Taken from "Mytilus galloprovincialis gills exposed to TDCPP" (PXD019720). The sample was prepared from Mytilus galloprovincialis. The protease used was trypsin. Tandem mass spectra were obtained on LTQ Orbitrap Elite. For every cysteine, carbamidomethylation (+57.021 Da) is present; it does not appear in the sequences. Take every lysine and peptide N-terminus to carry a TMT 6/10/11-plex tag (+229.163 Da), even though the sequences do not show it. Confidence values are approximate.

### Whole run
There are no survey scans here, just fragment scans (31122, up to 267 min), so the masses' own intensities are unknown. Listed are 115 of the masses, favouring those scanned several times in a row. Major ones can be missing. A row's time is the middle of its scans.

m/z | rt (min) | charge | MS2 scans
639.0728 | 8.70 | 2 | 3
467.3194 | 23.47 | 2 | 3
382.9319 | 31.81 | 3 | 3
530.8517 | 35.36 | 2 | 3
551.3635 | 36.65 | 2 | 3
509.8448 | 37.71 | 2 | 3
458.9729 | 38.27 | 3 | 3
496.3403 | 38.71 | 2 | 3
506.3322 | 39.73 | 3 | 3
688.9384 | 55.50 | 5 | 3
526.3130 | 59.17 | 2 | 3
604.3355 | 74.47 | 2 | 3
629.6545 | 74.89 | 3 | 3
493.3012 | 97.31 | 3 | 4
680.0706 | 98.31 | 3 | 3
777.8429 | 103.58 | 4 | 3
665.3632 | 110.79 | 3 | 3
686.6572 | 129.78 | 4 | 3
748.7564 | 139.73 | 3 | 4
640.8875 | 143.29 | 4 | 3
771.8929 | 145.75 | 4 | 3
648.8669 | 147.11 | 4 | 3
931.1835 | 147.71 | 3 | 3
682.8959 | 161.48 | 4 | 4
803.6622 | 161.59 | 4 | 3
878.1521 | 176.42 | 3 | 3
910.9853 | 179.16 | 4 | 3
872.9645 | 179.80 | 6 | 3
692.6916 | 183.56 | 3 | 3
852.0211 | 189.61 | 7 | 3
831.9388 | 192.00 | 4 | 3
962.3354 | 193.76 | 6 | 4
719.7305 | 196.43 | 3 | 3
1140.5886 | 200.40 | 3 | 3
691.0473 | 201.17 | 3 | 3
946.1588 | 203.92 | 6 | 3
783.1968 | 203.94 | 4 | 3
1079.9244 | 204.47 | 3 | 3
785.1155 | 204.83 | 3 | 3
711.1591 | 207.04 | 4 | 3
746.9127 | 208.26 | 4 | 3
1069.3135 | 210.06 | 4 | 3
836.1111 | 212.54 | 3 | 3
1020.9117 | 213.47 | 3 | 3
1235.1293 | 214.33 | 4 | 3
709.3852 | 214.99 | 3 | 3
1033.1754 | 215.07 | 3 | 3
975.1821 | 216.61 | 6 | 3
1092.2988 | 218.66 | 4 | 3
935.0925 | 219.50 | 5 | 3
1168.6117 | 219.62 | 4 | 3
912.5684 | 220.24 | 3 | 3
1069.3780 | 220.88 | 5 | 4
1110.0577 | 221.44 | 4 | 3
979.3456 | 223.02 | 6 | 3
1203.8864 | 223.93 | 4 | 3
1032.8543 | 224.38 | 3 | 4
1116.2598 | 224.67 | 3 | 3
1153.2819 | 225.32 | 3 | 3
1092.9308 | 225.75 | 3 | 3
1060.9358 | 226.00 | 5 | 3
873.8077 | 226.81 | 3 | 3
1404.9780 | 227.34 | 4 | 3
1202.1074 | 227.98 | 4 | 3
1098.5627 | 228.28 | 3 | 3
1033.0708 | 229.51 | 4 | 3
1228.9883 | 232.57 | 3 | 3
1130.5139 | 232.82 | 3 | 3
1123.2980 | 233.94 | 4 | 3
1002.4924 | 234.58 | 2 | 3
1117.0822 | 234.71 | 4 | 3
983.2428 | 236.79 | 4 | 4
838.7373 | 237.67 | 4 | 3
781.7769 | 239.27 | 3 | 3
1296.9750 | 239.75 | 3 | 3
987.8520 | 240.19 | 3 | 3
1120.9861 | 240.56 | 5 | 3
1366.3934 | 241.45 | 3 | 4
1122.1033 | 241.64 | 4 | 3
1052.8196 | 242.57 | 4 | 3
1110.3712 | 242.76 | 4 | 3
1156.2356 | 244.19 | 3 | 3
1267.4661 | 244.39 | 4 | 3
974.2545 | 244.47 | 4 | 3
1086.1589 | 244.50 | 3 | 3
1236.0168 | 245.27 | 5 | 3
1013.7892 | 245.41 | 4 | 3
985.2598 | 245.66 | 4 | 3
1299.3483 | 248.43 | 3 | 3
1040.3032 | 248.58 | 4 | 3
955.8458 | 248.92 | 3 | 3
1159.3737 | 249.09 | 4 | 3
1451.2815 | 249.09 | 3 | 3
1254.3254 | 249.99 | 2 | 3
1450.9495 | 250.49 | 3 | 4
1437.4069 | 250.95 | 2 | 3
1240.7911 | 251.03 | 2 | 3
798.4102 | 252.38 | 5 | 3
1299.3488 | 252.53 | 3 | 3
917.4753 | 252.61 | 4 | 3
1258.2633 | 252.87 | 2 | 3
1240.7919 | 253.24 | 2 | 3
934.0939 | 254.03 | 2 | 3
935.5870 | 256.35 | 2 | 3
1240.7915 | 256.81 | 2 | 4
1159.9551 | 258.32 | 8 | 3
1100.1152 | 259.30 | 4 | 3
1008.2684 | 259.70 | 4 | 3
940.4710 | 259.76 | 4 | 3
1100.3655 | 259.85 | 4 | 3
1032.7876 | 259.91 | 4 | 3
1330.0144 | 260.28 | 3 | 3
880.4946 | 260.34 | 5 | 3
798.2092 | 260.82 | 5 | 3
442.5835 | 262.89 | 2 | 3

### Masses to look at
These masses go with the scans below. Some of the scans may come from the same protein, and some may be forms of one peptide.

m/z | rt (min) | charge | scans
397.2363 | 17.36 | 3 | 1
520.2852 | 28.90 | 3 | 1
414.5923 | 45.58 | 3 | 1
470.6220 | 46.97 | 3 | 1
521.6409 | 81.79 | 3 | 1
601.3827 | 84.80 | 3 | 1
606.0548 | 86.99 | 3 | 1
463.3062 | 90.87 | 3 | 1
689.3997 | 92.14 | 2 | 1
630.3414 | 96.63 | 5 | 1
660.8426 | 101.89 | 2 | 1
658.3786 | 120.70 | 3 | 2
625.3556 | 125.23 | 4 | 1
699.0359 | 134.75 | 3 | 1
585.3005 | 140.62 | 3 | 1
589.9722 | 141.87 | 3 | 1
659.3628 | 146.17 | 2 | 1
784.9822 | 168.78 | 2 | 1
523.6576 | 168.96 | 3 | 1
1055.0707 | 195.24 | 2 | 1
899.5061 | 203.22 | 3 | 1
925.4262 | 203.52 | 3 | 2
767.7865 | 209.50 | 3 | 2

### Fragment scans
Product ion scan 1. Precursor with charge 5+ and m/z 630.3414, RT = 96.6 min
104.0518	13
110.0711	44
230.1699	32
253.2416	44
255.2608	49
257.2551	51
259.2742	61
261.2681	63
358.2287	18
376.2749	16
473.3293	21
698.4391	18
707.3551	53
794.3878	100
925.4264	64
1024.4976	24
Possible identities:
  QFSDSMVVHEPSRPEIPQRPQPK [0.90]
Peak identities: 104.0518 [Imm-M]; 110.0711 [Imm-H]; 230.1699 [cleaved tag]; 358.2287 [b(1)]; 376.2749 [y(1)]; 473.3293 [y(2)]; 698.4391 [y(4)]; 707.3551 [b(4)]; 794.3878 [b(5)]; 925.4264 [b(6)]; 1024.4976 [b(7)]

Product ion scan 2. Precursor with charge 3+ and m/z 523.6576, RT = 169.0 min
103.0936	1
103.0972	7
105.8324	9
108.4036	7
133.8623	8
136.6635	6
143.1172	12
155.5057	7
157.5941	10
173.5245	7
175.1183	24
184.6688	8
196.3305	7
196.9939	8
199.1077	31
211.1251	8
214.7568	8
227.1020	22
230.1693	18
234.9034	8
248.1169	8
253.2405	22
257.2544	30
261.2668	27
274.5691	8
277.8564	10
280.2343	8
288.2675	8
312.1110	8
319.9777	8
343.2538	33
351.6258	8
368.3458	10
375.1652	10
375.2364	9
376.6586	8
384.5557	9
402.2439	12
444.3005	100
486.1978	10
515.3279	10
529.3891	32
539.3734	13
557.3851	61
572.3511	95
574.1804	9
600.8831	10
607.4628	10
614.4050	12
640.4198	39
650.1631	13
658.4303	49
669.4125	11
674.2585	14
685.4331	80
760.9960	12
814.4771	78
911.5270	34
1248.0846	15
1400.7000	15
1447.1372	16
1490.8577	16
Possible identities:
  ITLTPEIGLNLR [0.99]
Peak identities: 175.1183 [y(1)]; 199.1077 [internal-TP]; 227.1020 [internal-PE]; 230.1693 [cleaved tag]; 343.2538 [b(1)]; 402.2439 [y(3)]; 444.3005 [b(2)]; 515.3279 [y(4)]; 529.3891 [a(3)]; 539.3734 [b(3)-H2O]; 557.3851 [b(3)]; 572.3511 [y(5)]; 640.4198 [b(4)-H2O]; 658.4303 [b(4)]; 685.4331 [y(6)]; 814.4771 [y(7)]; 911.5270 [y(8)]

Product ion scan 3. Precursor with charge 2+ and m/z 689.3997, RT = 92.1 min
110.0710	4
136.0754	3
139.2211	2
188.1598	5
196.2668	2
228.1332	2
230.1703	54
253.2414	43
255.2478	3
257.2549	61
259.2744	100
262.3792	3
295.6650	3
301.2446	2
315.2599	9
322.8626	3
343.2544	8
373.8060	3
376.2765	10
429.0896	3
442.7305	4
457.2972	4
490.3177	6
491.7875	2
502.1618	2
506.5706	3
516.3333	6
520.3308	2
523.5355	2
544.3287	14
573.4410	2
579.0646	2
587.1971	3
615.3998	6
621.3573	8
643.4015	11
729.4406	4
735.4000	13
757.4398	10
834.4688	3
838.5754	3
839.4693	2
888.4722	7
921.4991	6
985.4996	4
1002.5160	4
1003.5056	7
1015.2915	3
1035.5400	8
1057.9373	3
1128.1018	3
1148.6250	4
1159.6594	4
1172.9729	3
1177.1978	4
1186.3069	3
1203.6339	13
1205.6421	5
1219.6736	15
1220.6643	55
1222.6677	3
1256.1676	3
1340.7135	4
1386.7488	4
Possible identities:
  LNSVNMNK [0.99]
Peak identities: 230.1703 [cleaved tag]; 315.2599 [a(1)]; 343.2544 [b(1)]; 376.2765 [y(1)]; 457.2972 [b(2)]; 490.3177 [y(2)]; 516.3333 [a(3)]; 544.3287 [b(3)]; 615.3998 [a(4)]; 621.3573 [y(3)]; 643.4015 [b(4)]; 729.4406 [a(5)]; 735.4000 [y(4)]; 757.4398 [b(5)]; 834.4688 [y(5)]; 888.4722 [b(6)]; 921.4991 [y(6)]; 985.4996 [b(7)-NH3]; 1002.5160 [b(7)]; 1035.5400 [y(7)]

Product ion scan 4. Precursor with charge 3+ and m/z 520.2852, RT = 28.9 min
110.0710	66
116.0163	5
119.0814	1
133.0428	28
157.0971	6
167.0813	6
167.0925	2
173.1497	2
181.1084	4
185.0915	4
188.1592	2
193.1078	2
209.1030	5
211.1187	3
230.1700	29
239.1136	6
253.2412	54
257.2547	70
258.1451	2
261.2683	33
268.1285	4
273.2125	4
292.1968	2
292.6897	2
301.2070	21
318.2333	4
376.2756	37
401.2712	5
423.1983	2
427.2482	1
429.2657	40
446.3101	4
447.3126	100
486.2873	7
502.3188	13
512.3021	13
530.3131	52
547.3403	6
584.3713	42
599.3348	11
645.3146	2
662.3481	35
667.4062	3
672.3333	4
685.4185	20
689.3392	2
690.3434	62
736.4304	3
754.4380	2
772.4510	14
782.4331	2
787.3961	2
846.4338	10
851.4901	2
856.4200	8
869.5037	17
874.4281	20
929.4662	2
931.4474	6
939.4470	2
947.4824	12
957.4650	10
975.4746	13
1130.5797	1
Possible identities:
  AQTCPSTHAK [0.99]
Peak identities: 110.0710 [Imm-H]; 133.0428 [Imm-C(cam)]; 157.0971 [internal-PS-CO]; 167.0813 [internal-PS-H2O]; 181.1084 [internal-HA-CO]; 185.0915 [internal-PS]; 209.1030 [internal-HA]; 211.1187 [internal-TH-CO]; 230.1700 [cleaved tag]; 239.1136 [internal-TH]; 273.2125 [a(1)]; 292.6897 [y(3)^2+]; 301.2070 [b(1)]; 376.2756 [y(1)]; 401.2712 [a(2)]; 423.1983 [internal-PSTH]; 429.2657 [b(2)]; 447.3126 [y(2)]; 502.3188 [a(3)]; 512.3021 [b(3)-H2O]; 530.3131 [b(3)]; 584.3713 [y(3)]; 662.3481 [a(4)]; 667.4062 [y(4)-H2O]; 672.3333 [b(4)-H2O]; 685.4185 [y(4)]; 690.3434 [b(4)]; 754.4380 [y(5)-H2O]; 772.4510 [y(5)]; 787.3961 [b(5)]; 846.4338 [a(6)]; 851.4901 [y(6)-H2O]; 856.4200 [b(6)-H2O]; 869.5037 [y(6)]; 874.4281 [b(6)]; 947.4824 [a(7)]; 957.4650 [b(7)-H2O]; 975.4746 [b(7)]; 1130.5797 [y(8)]

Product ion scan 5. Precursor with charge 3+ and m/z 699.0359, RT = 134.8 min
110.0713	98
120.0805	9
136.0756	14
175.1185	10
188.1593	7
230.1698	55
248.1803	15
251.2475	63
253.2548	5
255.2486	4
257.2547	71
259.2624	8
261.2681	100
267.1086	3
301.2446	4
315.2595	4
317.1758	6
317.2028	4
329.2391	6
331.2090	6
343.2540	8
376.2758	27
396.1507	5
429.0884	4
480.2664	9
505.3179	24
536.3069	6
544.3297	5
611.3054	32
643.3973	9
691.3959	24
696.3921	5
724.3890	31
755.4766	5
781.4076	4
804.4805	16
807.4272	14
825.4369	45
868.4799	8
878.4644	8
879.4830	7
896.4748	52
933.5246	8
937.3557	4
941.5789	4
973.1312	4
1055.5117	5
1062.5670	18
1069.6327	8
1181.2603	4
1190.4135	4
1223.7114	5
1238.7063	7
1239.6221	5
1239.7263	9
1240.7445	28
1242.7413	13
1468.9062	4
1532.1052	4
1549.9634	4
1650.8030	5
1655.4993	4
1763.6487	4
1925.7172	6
Possible identities:
  SYMLTAHEELWEK [0.99]
Peak identities: 110.0713 [Imm-H]; 136.0756 [Imm-Y]; 230.1698 [cleaved tag]; 267.1086 [internal-HE]; 317.2028 [b(1)]; 376.2758 [y(1)]; 396.1507 [internal-HEE]; 480.2664 [b(2)]; 505.3179 [y(2)]; 611.3054 [b(3)]; 691.3959 [y(3)]; 696.3921 [a(4)]; 724.3890 [b(4)]; 804.4805 [y(4)]; 807.4272 [b(5)-H2O]; 825.4369 [b(5)]; 868.4799 [a(6)]; 878.4644 [b(6)-H2O]; 896.4748 [b(6)]; 933.5246 [y(5)]; 1062.5670 [y(6)]

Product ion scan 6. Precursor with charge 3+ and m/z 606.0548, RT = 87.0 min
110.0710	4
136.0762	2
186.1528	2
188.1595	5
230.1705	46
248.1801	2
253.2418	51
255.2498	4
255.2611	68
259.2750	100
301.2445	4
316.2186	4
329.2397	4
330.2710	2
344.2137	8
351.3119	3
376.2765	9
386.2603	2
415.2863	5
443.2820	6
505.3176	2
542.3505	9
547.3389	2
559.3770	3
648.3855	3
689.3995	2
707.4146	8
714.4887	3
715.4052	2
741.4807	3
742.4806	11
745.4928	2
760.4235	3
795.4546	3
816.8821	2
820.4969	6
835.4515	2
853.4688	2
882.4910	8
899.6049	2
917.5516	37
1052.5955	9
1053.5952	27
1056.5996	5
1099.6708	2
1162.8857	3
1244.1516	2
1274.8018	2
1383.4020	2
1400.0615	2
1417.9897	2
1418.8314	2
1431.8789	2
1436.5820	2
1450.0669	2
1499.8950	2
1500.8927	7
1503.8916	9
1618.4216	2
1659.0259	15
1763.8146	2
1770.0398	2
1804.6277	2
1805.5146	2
Possible identities:
  NVVKPLTTEK [0.99]
Peak identities: 230.1705 [cleaved tag]; 316.2186 [a(1)]; 344.2137 [b(1)]; 376.2765 [y(1)]; 415.2863 [a(2)]; 443.2820 [b(2)]; 505.3176 [y(2)]; 542.3505 [b(3)]; 689.3995 [y(4)-H2O]; 707.4146 [y(4)]; 820.4969 [y(5)]; 899.6049 [b(4)]; 917.5516 [y(6)]; 1274.8018 [y(7)]

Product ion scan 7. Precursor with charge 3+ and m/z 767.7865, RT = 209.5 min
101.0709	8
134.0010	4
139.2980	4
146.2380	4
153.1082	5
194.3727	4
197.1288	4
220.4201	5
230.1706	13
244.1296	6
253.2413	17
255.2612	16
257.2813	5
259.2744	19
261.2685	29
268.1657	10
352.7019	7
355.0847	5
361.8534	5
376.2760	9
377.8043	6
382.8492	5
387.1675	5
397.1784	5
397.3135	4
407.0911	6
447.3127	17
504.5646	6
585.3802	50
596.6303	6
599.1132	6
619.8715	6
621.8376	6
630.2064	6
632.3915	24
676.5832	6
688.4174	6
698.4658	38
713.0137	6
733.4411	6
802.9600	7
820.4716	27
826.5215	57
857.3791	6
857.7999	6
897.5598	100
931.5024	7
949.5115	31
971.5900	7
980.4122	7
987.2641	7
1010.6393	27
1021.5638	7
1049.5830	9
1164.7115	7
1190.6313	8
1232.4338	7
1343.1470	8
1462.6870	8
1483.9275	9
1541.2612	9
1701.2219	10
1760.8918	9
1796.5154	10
Possible identities:
  LLELQAITAAVESTGQAK [0.99]
Peak identities: 101.0709 [Imm-Q]; 230.1706 [cleaved tag]; 244.1296 [internal-TAA]; 376.2760 [y(1)]; 447.3127 [y(2)]; 585.3802 [b(3)]; 632.3915 [y(4)]; 698.4658 [b(4)]; 733.4411 [y(5)]; 820.4716 [y(6)]; 826.5215 [b(5)]; 897.5598 [b(6)]; 931.5024 [y(7)-H2O]; 949.5115 [y(7)]; 1010.6393 [b(7)]; 1164.7115 [b(9)-H2O]

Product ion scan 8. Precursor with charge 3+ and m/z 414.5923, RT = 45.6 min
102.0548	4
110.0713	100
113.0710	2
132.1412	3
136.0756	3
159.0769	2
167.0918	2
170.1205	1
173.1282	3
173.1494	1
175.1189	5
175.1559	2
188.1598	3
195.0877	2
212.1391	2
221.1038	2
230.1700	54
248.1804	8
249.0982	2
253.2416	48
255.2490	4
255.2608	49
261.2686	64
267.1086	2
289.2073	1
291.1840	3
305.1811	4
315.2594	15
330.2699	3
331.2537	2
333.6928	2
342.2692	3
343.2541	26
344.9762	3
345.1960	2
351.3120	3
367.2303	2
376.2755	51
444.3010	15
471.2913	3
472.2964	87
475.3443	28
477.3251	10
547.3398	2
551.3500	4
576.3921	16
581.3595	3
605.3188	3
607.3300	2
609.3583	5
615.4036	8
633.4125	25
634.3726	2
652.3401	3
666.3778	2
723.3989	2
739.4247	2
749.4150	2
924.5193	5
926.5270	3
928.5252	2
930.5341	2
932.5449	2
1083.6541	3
Possible identities:
  IEHGTVK [0.99]
Peak identities: 102.0548 [Imm-E]; 110.0713 [Imm-H]; 159.0769 [internal-GT]; 167.0918 [internal-HG-CO]; 195.0877 [internal-HG]; 230.1700 [cleaved tag]; 249.0982 [internal-EH-H2O]; 267.1086 [internal-EH]; 305.1811 [b(3)^2+]; 315.2594 [a(1)]; 333.6928 [b(4)^2+]; 343.2541 [b(1)]; 376.2755 [y(1)]; 444.3010 [a(2)]; 472.2964 [b(2)]; 475.3443 [y(2)]; 576.3921 [y(3)]; 581.3595 [a(3)]; 609.3583 [b(3)]; 615.4036 [y(4)-H2O]; 633.4125 [y(4)]; 666.3778 [b(4)]; 749.4150 [b(5)-H2O]

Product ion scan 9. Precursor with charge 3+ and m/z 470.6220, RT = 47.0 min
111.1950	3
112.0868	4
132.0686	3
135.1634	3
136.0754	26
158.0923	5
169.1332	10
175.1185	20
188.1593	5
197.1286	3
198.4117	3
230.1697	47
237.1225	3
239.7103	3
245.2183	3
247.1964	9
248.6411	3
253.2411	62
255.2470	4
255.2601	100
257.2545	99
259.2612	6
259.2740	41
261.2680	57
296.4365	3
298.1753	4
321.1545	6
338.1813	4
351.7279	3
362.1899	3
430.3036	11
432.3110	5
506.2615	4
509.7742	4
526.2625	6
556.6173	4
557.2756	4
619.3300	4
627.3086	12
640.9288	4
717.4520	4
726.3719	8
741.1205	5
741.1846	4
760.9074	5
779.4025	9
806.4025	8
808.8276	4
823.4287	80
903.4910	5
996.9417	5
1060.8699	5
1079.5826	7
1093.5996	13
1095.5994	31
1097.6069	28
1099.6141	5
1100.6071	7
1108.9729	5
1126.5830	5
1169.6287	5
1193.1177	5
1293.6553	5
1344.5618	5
Possible identities:
  KPVTSTYR [0.99]
Peak identities: 112.0868 [Imm-R-NH3]; 136.0754 [Imm-Y]; 158.0923 [y(1)-NH3]; 175.1185 [y(1)]; 230.1697 [cleaved tag]; 298.1753 [internal-PVT]; 321.1545 [y(2)-NH3]; 338.1813 [y(2)]; 526.2625 [y(4)]; 627.3086 [y(5)]; 726.3719 [y(6)]; 806.4025 [y(7)-NH3]; 823.4287 [y(7)]

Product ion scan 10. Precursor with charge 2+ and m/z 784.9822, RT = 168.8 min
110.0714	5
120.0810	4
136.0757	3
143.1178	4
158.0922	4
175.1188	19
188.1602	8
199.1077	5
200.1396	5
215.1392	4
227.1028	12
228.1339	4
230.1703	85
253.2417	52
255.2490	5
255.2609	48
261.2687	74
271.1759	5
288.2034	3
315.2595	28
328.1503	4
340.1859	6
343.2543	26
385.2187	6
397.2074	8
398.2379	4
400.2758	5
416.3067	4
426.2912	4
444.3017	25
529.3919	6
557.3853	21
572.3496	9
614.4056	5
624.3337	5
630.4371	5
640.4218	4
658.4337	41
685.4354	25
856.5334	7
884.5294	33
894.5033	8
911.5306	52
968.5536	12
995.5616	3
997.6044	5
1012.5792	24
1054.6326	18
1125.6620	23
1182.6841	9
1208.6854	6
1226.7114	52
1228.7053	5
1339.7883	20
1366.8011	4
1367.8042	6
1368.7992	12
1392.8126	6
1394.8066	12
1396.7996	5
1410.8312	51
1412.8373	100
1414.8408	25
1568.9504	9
The same neutral mass as scan 2, in a different charge state and at about the same time. Recurring here: that scan's b(1), b(2), b(3), b(4), y(1), y(5), y(6) and y(8).
Possible identities:
  ITLTPEIGLNLR [0.99]
Peak identities: 158.0922 [y(1)-NH3]; 175.1188 [y(1)]; 199.1077 [internal-TP]; 200.1396 [internal-LN-CO]; 215.1392 [internal-TL]; 227.1028 [internal-PE]; 228.1339 [internal-LN]; 230.1703 [cleaved tag]; 271.1759 [y(2)-NH3]; 288.2034 [y(2)]; 315.2595 [a(1)]; 328.1503 [internal-TPE]; 340.1859 [internal-PEI]; 343.2543 [b(1)]; 385.2187 [y(3)-NH3]; 397.2074 [internal-PEIG]; 398.2379 [internal-IGLN]; 416.3067 [a(2)]; 426.2912 [b(2)-H2O]; 444.3017 [b(2)]; 529.3919 [a(3)]; 557.3853 [b(3)]; 572.3496 [y(5)]; 624.3337 [internal-PEIGLN]; 630.4371 [a(4)]; 640.4218 [b(4)-H2O]; 658.4337 [b(4)]; 685.4354 [y(6)]; 856.5334 [a(6)]; 884.5294 [b(6)]; 894.5033 [y(8)-NH3]; 911.5306 [y(8)]; 997.6044 [b(7)]; 1012.5792 [y(9)]; 1054.6326 [b(8)]; 1125.6620 [y(10)]; 1226.7114 [y(11)]; 1568.9504 [precursor]

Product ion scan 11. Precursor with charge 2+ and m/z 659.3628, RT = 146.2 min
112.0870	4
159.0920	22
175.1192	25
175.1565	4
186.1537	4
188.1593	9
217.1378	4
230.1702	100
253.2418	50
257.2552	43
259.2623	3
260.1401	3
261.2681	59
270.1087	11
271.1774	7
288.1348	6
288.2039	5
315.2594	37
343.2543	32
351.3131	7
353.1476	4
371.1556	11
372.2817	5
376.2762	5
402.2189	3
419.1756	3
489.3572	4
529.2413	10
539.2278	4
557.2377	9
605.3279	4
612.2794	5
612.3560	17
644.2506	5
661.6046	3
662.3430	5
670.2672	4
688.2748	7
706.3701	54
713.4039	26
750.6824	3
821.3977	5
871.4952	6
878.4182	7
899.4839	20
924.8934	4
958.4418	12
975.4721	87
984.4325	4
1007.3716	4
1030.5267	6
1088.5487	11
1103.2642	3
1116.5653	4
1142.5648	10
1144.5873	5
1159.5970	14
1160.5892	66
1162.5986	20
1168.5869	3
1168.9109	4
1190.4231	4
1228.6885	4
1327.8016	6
Possible identities:
  LPGDTWMIR [0.99]
Peak identities: 112.0870 [Imm-R-NH3]; 159.0920 [Imm-W]; 175.1192 [y(1)]; 230.1702 [cleaved tag]; 270.1087 [internal-PGD]; 271.1774 [y(2)-NH3]; 288.2039 [y(2)]; 315.2594 [a(1)]; 343.2543 [b(1)]; 371.1556 [internal-PGDT]; 402.2189 [y(3)-NH3]; 419.1756 [internal-TWM]; 557.2377 [internal-PGDTW]; 605.3279 [y(4)]; 612.3560 [b(4)]; 688.2748 [internal-PGDTWM]; 706.3701 [y(5)]; 713.4039 [b(5)]; 821.3977 [y(6)]; 878.4182 [y(7)]; 899.4839 [b(6)]; 958.4418 [y(8)-NH3]; 975.4721 [y(8)]; 1030.5267 [b(7)]

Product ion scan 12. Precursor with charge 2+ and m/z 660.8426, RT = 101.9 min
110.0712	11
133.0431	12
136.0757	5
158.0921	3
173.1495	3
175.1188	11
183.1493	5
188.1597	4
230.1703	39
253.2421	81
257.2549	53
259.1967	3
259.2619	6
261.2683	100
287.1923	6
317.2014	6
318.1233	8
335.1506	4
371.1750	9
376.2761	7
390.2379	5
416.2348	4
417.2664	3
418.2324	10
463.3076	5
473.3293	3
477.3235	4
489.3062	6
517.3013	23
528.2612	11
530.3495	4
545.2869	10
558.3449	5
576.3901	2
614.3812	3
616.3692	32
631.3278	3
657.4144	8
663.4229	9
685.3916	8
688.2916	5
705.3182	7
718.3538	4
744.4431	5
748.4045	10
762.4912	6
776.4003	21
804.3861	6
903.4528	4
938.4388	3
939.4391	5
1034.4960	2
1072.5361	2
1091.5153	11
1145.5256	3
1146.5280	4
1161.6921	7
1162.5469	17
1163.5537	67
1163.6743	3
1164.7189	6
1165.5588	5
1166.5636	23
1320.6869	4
Possible identities:
  GMVVCPLCR [0.99]
Peak identities: 133.0431 [Imm-C(cam)]; 158.0921 [y(1)-NH3]; 175.1188 [y(1)]; 230.1703 [cleaved tag]; 259.1967 [a(1)]; 287.1923 [b(1)]; 318.1233 [y(2)-NH3]; 335.1506 [y(2)]; 371.1750 [internal-CPL]; 390.2379 [a(2)]; 418.2324 [b(2)]; 489.3062 [a(3)]; 517.3013 [b(3)]; 528.2612 [y(4)-NH3]; 545.2869 [y(4)]; 616.3692 [b(4)]; 688.2916 [y(5)-NH3]; 705.3182 [y(5)]; 748.4045 [a(5)]; 776.4003 [b(5)]; 804.3861 [y(6)]; 903.4528 [y(7)]; 1034.4960 [y(8)]; 1320.6869 [precursor]

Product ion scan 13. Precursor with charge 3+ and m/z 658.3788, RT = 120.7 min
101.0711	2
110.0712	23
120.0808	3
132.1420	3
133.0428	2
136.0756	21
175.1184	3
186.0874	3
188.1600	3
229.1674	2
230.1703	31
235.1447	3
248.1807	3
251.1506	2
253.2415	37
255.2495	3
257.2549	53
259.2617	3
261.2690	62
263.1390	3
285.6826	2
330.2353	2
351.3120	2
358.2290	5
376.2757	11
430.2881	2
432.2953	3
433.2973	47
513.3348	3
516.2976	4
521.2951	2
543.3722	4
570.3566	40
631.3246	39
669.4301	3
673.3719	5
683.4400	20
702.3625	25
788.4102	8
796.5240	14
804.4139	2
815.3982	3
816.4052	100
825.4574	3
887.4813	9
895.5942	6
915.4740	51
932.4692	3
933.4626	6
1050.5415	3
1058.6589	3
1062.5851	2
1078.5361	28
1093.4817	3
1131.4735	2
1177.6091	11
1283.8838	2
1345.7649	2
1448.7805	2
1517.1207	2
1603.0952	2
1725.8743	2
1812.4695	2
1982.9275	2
Possible identities:
  GAGTDANVYVILHGK [0.99]
Peak identities: 110.0712 [Imm-H]; 136.0756 [Imm-Y]; 186.0874 [internal-AN]; 230.1703 [cleaved tag]; 235.1447 [internal-VY-CO]; 251.1506 [internal-LH]; 263.1390 [internal-VY]; 285.6826 [y(3)^2+]; 330.2353 [a(2)]; 358.2290 [b(2)]; 376.2757 [y(1)]; 433.2973 [y(2)]; 516.2976 [b(4)]; 570.3566 [y(3)]; 631.3246 [b(5)]; 683.4400 [y(4)]; 702.3625 [b(6)]; 788.4102 [a(7)]; 796.5240 [y(5)]; 816.4052 [b(7)]; 887.4813 [a(8)]; 895.5942 [y(6)]; 915.4740 [b(8)]; 1050.5415 [a(9)]; 1058.6589 [y(7)]; 1078.5361 [b(9)]; 1177.6091 [b(10)]

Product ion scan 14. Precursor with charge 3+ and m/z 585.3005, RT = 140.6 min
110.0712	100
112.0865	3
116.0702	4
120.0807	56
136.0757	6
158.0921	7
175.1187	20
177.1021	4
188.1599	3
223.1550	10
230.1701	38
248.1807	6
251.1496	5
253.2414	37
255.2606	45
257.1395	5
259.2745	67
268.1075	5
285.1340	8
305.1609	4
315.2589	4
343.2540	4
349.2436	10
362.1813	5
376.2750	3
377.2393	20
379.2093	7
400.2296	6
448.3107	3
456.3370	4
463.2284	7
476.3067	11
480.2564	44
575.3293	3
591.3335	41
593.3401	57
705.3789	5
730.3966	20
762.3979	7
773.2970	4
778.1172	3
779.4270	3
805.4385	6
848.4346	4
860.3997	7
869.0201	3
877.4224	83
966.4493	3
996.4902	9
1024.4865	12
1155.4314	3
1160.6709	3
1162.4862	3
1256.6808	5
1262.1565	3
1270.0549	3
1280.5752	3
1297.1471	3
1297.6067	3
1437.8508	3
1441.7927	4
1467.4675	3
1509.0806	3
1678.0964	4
Possible identities:
  FVDNGDFHITGFR [0.99]
Peak identities: 110.0712 [Imm-H]; 112.0865 [Imm-R-NH3]; 120.0807 [Imm-F]; 158.0921 [y(1)-NH3]; 175.1187 [y(1)]; 223.1550 [internal-HI-CO]; 230.1701 [cleaved tag]; 251.1496 [internal-HI]; 257.1395 [internal-FH-CO]; 285.1340 [internal-FH]; 305.1609 [y(2)-NH3]; 349.2436 [a(1)]; 362.1813 [y(3)-NH3]; 377.2393 [b(1)]; 379.2093 [y(3)]; 448.3107 [a(2)]; 463.2284 [y(4)-NH3]; 476.3067 [b(2)]; 480.2564 [y(4)]; 575.3293 [y(5)-H2O]; 591.3335 [b(3)]; 593.3401 [y(5)]; 705.3789 [b(4)]; 730.3966 [y(6)]; 762.3979 [b(5)]; 860.3997 [b(6)-NH3]; 877.4224 [b(6)]; 1024.4865 [b(7)]

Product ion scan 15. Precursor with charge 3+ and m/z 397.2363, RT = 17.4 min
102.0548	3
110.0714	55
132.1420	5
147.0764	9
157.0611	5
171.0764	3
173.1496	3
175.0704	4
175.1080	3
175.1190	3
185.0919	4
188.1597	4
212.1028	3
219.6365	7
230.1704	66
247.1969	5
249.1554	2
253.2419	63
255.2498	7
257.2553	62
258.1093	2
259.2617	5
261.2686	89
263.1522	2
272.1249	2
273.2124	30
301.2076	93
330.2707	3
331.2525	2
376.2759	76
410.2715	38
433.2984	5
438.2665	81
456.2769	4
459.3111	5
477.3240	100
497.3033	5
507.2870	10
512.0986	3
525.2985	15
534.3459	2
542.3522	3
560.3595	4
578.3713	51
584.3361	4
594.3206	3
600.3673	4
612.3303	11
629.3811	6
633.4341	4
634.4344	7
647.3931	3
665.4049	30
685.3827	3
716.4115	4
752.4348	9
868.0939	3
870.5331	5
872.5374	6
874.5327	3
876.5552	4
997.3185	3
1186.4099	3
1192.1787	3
Possible identities:
  AHSSTTK [0.99]
Peak identities: 110.0714 [Imm-H]; 147.0764 [internal-SS-CO]; 157.0611 [internal-SS-H2O]; 175.0704 [internal-SS]; 219.6365 [b(2)^2+]; 230.1704 [cleaved tag]; 263.1522 [b(3)^2+]; 273.2124 [a(1)]; 301.2076 [b(1)]; 376.2759 [y(1)]; 410.2715 [a(2)]; 438.2665 [b(2)]; 459.3111 [y(2)-H2O]; 477.3240 [y(2)]; 497.3033 [a(3)]; 507.2870 [b(3)-H2O]; 525.2985 [b(3)]; 560.3595 [y(3)-H2O]; 578.3713 [y(3)]; 584.3361 [a(4)]; 594.3206 [b(4)-H2O]; 612.3303 [b(4)]; 647.3931 [y(4)-H2O]; 665.4049 [y(4)]; 752.4348 [y(5)]

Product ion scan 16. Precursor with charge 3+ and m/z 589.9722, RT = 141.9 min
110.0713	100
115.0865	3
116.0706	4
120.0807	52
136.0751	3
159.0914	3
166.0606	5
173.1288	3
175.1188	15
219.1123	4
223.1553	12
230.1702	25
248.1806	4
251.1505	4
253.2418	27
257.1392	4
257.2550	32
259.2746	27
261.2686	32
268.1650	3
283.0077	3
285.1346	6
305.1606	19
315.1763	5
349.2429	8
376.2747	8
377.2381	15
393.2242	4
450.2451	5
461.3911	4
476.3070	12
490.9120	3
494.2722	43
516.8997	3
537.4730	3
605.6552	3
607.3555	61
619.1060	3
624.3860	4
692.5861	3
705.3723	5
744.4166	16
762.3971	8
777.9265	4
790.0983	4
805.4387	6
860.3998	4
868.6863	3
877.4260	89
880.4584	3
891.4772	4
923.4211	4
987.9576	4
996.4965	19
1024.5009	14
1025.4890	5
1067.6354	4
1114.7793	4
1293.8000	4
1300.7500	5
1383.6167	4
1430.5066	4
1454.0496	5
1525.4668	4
Possible identities:
  FVDNGDFHITAFR [0.99]
Peak identities: 110.0713 [Imm-H]; 120.0807 [Imm-F]; 175.1188 [y(1)]; 219.1123 [internal-AF]; 223.1553 [internal-HI-CO]; 230.1702 [cleaved tag]; 251.1505 [internal-HI]; 257.1392 [internal-FH-CO]; 285.1346 [internal-FH]; 305.1606 [y(2)-NH3]; 349.2429 [a(1)]; 377.2381 [b(1)]; 393.2242 [y(3)]; 476.3070 [b(2)]; 494.2722 [y(4)]; 607.3555 [y(5)]; 705.3723 [b(4)]; 744.4166 [y(6)]; 762.3971 [b(5)]; 860.3998 [b(6)-NH3]; 877.4260 [b(6)]; 891.4772 [y(7)]; 996.4965 [a(7)]; 1024.5009 [b(7)]

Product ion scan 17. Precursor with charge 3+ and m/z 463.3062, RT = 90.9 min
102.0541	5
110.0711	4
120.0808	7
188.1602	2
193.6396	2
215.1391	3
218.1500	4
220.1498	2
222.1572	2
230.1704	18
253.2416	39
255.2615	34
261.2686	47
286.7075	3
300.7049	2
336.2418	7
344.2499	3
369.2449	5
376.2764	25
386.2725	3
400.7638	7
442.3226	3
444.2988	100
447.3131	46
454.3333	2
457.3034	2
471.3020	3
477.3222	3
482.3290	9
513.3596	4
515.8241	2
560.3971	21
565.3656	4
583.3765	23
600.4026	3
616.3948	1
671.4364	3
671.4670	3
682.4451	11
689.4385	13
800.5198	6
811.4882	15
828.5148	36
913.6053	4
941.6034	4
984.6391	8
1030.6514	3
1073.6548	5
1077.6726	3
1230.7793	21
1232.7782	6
Possible identities:
  RLTVELAK [0.99]
Peak identities: 102.0541 [Imm-E]; 193.6396 [b(1)^2+]; 230.1704 [cleaved tag]; 300.7049 [b(3)^2+]; 376.2764 [y(1)]; 386.2725 [b(1)]; 447.3131 [y(2)]; 457.3034 [precursor-H2O^3+]; 471.3020 [b(6)^2+]; 482.3290 [b(2)-NH3]; 560.3971 [y(3)]; 583.3765 [b(3)-NH3]; 600.4026 [b(3)]; 682.4451 [b(4)-NH3]; 689.4385 [y(4)]; 800.5198 [a(5)]; 811.4882 [b(5)-NH3]; 828.5148 [b(5)]; 913.6053 [a(6)]; 941.6034 [b(6)]; 984.6391 [y(7)-H2O]

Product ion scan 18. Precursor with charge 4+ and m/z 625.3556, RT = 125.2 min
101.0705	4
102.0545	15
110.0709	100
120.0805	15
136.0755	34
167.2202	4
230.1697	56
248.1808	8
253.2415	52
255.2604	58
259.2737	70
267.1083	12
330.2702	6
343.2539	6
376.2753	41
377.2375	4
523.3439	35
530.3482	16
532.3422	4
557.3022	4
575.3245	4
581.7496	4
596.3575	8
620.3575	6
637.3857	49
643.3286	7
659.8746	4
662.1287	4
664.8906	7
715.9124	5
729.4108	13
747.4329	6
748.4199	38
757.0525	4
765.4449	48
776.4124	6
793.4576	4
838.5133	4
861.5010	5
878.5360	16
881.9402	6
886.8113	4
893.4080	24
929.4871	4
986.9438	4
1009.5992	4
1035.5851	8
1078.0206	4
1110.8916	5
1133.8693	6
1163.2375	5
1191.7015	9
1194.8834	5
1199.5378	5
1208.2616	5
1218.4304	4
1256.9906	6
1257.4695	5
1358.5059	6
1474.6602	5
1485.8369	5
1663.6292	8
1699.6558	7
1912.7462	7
Possible identities:
  FNTKLEHEYIQNFK [0.99]
Peak identities: 101.0705 [Imm-Q]; 102.0545 [Imm-E]; 110.0709 [Imm-H]; 120.0805 [Imm-F]; 136.0755 [Imm-Y]; 230.1697 [cleaved tag]; 267.1083 [internal-EH]; 376.2753 [y(1)]; 377.2375 [b(1)]; 523.3439 [y(2)]; 596.3575 [b(6)^2+]; 620.3575 [y(3)-NH3]; 637.3857 [y(3)]; 664.8906 [b(7)^2+]; 729.4108 [b(8)^2+]; 747.4329 [y(4)-H2O]; 748.4199 [y(4)-NH3]; 765.4449 [y(4)]; 861.5010 [y(5)-NH3]; 878.5360 [y(5)]; 1191.7015 [b(6)]

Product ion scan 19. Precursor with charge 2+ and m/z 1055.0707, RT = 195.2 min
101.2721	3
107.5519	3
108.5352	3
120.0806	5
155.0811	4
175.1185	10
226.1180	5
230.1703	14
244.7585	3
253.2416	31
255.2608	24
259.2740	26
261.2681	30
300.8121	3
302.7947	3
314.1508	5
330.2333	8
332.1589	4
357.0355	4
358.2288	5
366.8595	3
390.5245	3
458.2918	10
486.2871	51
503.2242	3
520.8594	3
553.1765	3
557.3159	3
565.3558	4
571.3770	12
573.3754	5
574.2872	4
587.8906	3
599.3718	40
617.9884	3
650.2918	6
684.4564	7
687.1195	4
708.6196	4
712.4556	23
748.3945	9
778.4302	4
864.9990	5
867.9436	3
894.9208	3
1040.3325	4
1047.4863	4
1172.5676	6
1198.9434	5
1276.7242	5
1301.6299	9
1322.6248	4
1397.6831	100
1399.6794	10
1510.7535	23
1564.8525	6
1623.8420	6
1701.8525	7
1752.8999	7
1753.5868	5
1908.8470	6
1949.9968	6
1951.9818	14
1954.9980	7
Possible identities:
  GAQLLPGAYNFPSFLER [0.90]
Peak identities: 120.0806 [Imm-F]; 155.0811 [internal-PG]; 175.1185 [y(1)]; 226.1180 [internal-PGA]; 230.1703 [cleaved tag]; 314.1508 [internal-FPS-H2O]; 330.2333 [a(2)]; 332.1589 [internal-FPS]; 358.2288 [b(2)]; 458.2918 [a(3)]; 486.2871 [b(3)]; 503.2242 [internal-PGAYN]; 571.3770 [a(4)]; 574.2872 [internal-PSFLE]; 599.3718 [b(4)]; 650.2918 [internal-PGAYNF]; 684.4564 [a(5)]; 712.4556 [b(5)]; 748.3945 [y(6)]; 867.9436 [y(15)-NH3^2+]; 1172.5676 [y(9)]; 1397.6831 [y(12)]; 1510.7535 [y(13)]; 1623.8420 [y(14)]

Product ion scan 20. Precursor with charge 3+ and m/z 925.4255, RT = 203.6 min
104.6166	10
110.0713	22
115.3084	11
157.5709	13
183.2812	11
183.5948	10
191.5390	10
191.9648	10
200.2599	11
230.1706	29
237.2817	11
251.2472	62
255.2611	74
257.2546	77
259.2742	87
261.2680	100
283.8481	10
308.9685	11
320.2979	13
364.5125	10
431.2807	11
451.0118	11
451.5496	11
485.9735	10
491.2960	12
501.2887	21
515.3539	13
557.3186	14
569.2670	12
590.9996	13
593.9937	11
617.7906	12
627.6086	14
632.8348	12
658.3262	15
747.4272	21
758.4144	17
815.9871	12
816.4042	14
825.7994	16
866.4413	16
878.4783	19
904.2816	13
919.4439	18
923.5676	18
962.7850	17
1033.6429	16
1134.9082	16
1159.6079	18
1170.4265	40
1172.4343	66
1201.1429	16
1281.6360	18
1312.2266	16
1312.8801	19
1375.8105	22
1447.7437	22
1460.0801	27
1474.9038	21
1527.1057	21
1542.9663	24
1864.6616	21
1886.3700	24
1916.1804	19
Possible identities: not identified

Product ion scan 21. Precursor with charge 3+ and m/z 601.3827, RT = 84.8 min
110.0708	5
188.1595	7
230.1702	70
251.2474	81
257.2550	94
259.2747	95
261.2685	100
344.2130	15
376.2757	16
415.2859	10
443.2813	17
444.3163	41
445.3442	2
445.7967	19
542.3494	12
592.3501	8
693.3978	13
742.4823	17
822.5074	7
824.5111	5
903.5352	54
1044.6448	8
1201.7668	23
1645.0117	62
Possible identities:
  NVVKPLTSEK [0.99]
Peak identities: 230.1702 [cleaved tag]; 344.2130 [b(1)]; 376.2757 [y(1)]; 415.2859 [a(2)]; 443.2813 [b(2)]; 542.3494 [b(3)]; 592.3501 [y(3)]; 693.3978 [y(4)]; 903.5352 [y(6)]

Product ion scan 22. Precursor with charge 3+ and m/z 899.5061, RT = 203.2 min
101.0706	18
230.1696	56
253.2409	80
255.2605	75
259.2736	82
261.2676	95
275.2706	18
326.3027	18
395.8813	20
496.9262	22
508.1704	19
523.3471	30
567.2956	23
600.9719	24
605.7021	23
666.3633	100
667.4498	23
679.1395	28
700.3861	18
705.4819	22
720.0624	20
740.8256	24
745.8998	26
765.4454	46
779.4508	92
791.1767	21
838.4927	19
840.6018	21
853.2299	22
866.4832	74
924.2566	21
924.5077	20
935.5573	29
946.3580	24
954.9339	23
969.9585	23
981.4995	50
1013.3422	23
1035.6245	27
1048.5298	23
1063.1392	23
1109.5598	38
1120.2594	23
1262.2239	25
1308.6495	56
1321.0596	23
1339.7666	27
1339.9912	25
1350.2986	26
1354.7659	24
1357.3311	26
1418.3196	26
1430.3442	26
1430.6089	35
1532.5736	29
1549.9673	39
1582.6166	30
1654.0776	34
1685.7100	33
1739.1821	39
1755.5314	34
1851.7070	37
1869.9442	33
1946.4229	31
Possible identities:
  SSYVLSDQQAIVLQAVNQFK [0.99]
Peak identities: 101.0706 [Imm-Q]; 230.1696 [cleaved tag]; 523.3471 [y(2)]; 567.2956 [b(3)]; 666.3633 [b(4)]; 765.4454 [y(4)]; 779.4508 [b(5)]; 866.4832 [b(6)]; 935.5573 [y(6)]; 981.4995 [b(7)]; 1109.5598 [b(8)]; 1308.6495 [b(10)]

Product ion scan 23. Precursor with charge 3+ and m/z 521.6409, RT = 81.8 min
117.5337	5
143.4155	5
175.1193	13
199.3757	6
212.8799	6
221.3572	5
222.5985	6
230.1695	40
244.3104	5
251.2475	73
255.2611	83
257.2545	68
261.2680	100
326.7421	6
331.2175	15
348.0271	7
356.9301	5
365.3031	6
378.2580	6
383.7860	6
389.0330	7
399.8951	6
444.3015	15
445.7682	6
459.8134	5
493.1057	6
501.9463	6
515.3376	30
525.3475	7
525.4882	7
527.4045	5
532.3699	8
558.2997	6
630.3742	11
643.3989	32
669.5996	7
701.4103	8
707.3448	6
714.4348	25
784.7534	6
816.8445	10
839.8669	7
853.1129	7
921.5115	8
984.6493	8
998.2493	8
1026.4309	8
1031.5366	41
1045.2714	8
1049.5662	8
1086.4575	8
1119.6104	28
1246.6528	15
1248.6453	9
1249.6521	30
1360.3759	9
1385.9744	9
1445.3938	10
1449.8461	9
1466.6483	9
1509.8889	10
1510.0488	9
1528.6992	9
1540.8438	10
Possible identities:
  TIAQAMADKR [0.99]
Peak identities: 175.1193 [y(1)]; 230.1695 [cleaved tag]; 331.2175 [b(1)]; 444.3015 [b(2)]; 515.3376 [b(3)]; 532.3699 [y(2)]; 630.3742 [y(3)-NH3]; 643.3989 [b(4)]; 701.4103 [y(4)-NH3]; 714.4348 [b(5)]; 1031.5366 [b(8)]; 1119.6104 [y(8)]

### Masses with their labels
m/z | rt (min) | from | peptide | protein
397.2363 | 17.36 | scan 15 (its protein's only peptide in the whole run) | AHSSTTK | Syntaxin-7 (A0A8B6EA65) (rests on one peptide)
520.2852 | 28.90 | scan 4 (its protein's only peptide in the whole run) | AQTCPSTHAK | Uncharacterized protein (A0A8B6BZV6) (rests on one peptide)
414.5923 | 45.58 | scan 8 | IEHGTVK | glutamate dehydrogenase [NAD(P)(+)] (A0A8B6DR79)
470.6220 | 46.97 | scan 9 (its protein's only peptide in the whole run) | KPVTSTYR | C-type lectin domain-containing protein (A0A8B6CUX6) (rests on one peptide)
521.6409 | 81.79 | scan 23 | TIAQAMADKR | Arachidonate 5-lipoxygenase (A0A8B6CA31)
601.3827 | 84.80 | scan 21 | NVVKPLTSEK | Switch-associated protein 70 (A0A8B6D599)
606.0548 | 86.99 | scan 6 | NVVKPLTTEK | a variant or close relative of Switch-associated protein 70 (A0A8B6D599)
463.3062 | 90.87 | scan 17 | RLTVELAK | glutamate dehydrogenase [NAD(P)(+)] (A0A8B6DR79)
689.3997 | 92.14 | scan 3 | LNSVNMNK | Switch-associated protein 70 (A0A8B6D599)
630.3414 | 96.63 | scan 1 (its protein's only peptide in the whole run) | QFSDSMVVHEPSRPEIPQRPQPK | SHC-transforming protein 1 (A0A8B6H488) (rests on one peptide)
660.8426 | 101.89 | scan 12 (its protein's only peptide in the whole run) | GMVVCPLCR | Protein SSUH2 homolog (A0A8B6GUS4) (rests on one peptide)
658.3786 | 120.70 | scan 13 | GAGTDANVYVILHGK | Arachidonate 5-lipoxygenase (A0A8B6CA31)
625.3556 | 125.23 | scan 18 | FNTKLEHEYIQNFK | Microtubule-associated protein RP/EB family member 1 (A0A8B6D1I6)
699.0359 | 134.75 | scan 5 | SYMLTAHEELWEK | Major vault protein (A0A8B6H5L2)
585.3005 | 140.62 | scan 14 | FVDNGDFHITGFR | a variant or close relative of Switch-associated protein 70 (A0A8B6D599)
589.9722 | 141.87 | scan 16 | FVDNGDFHITAFR | Switch-associated protein 70 (A0A8B6D599)
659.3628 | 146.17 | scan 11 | LPGDTWMIR | Major vault protein (A0A8B6H5L2)
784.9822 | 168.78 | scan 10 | ITLTPEIGLNLR | Major vault protein (A0A8B6H5L2)
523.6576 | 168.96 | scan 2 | ITLTPEIGLNLR | Major vault protein (A0A8B6H5L2)
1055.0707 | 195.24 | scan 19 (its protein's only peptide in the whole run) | GAQLLPGAYNFPSFLER | Uncharacterized protein (A0A8B6HML1) (rests on one peptide)
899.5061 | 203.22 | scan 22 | SSYVLSDQQAIVLQAVNQFK | Major vault protein (A0A8B6H5L2)
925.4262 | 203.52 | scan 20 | unlabelled | -
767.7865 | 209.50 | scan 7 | LLELQAITAAVESTGQAK | Major vault protein (A0A8B6H5L2)

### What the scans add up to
- Scans 2, 5, 7, 10, 11 and 22: 5 peptides of Major vault protein (MGAL_10B015705, A0A8B6H5L2). These scans cover residues 54-65, 158-177, 187-195, 241-253 and 535-552 of its 684 residues.
- Scans 3, 6, 14, 16 and 21: 5 peptides of Switch-associated protein 70 (MGAL_10B037953, A0A8B6D599) or of its close relatives.
- Scans 8 and 17: 2 peptides of glutamate dehydrogenase [NAD(P)(+)] (MGAL_10B037537, A0A8B6DR79). These scans cover residues 188-195 and 337-343 of its 542 residues.
- Scans 13 and 23: 2 peptides of Arachidonate 5-lipoxygenase (MGAL_10B062342, A0A8B6CA31). These scans cover residues 15-29 and 260-269 of its 355 residues.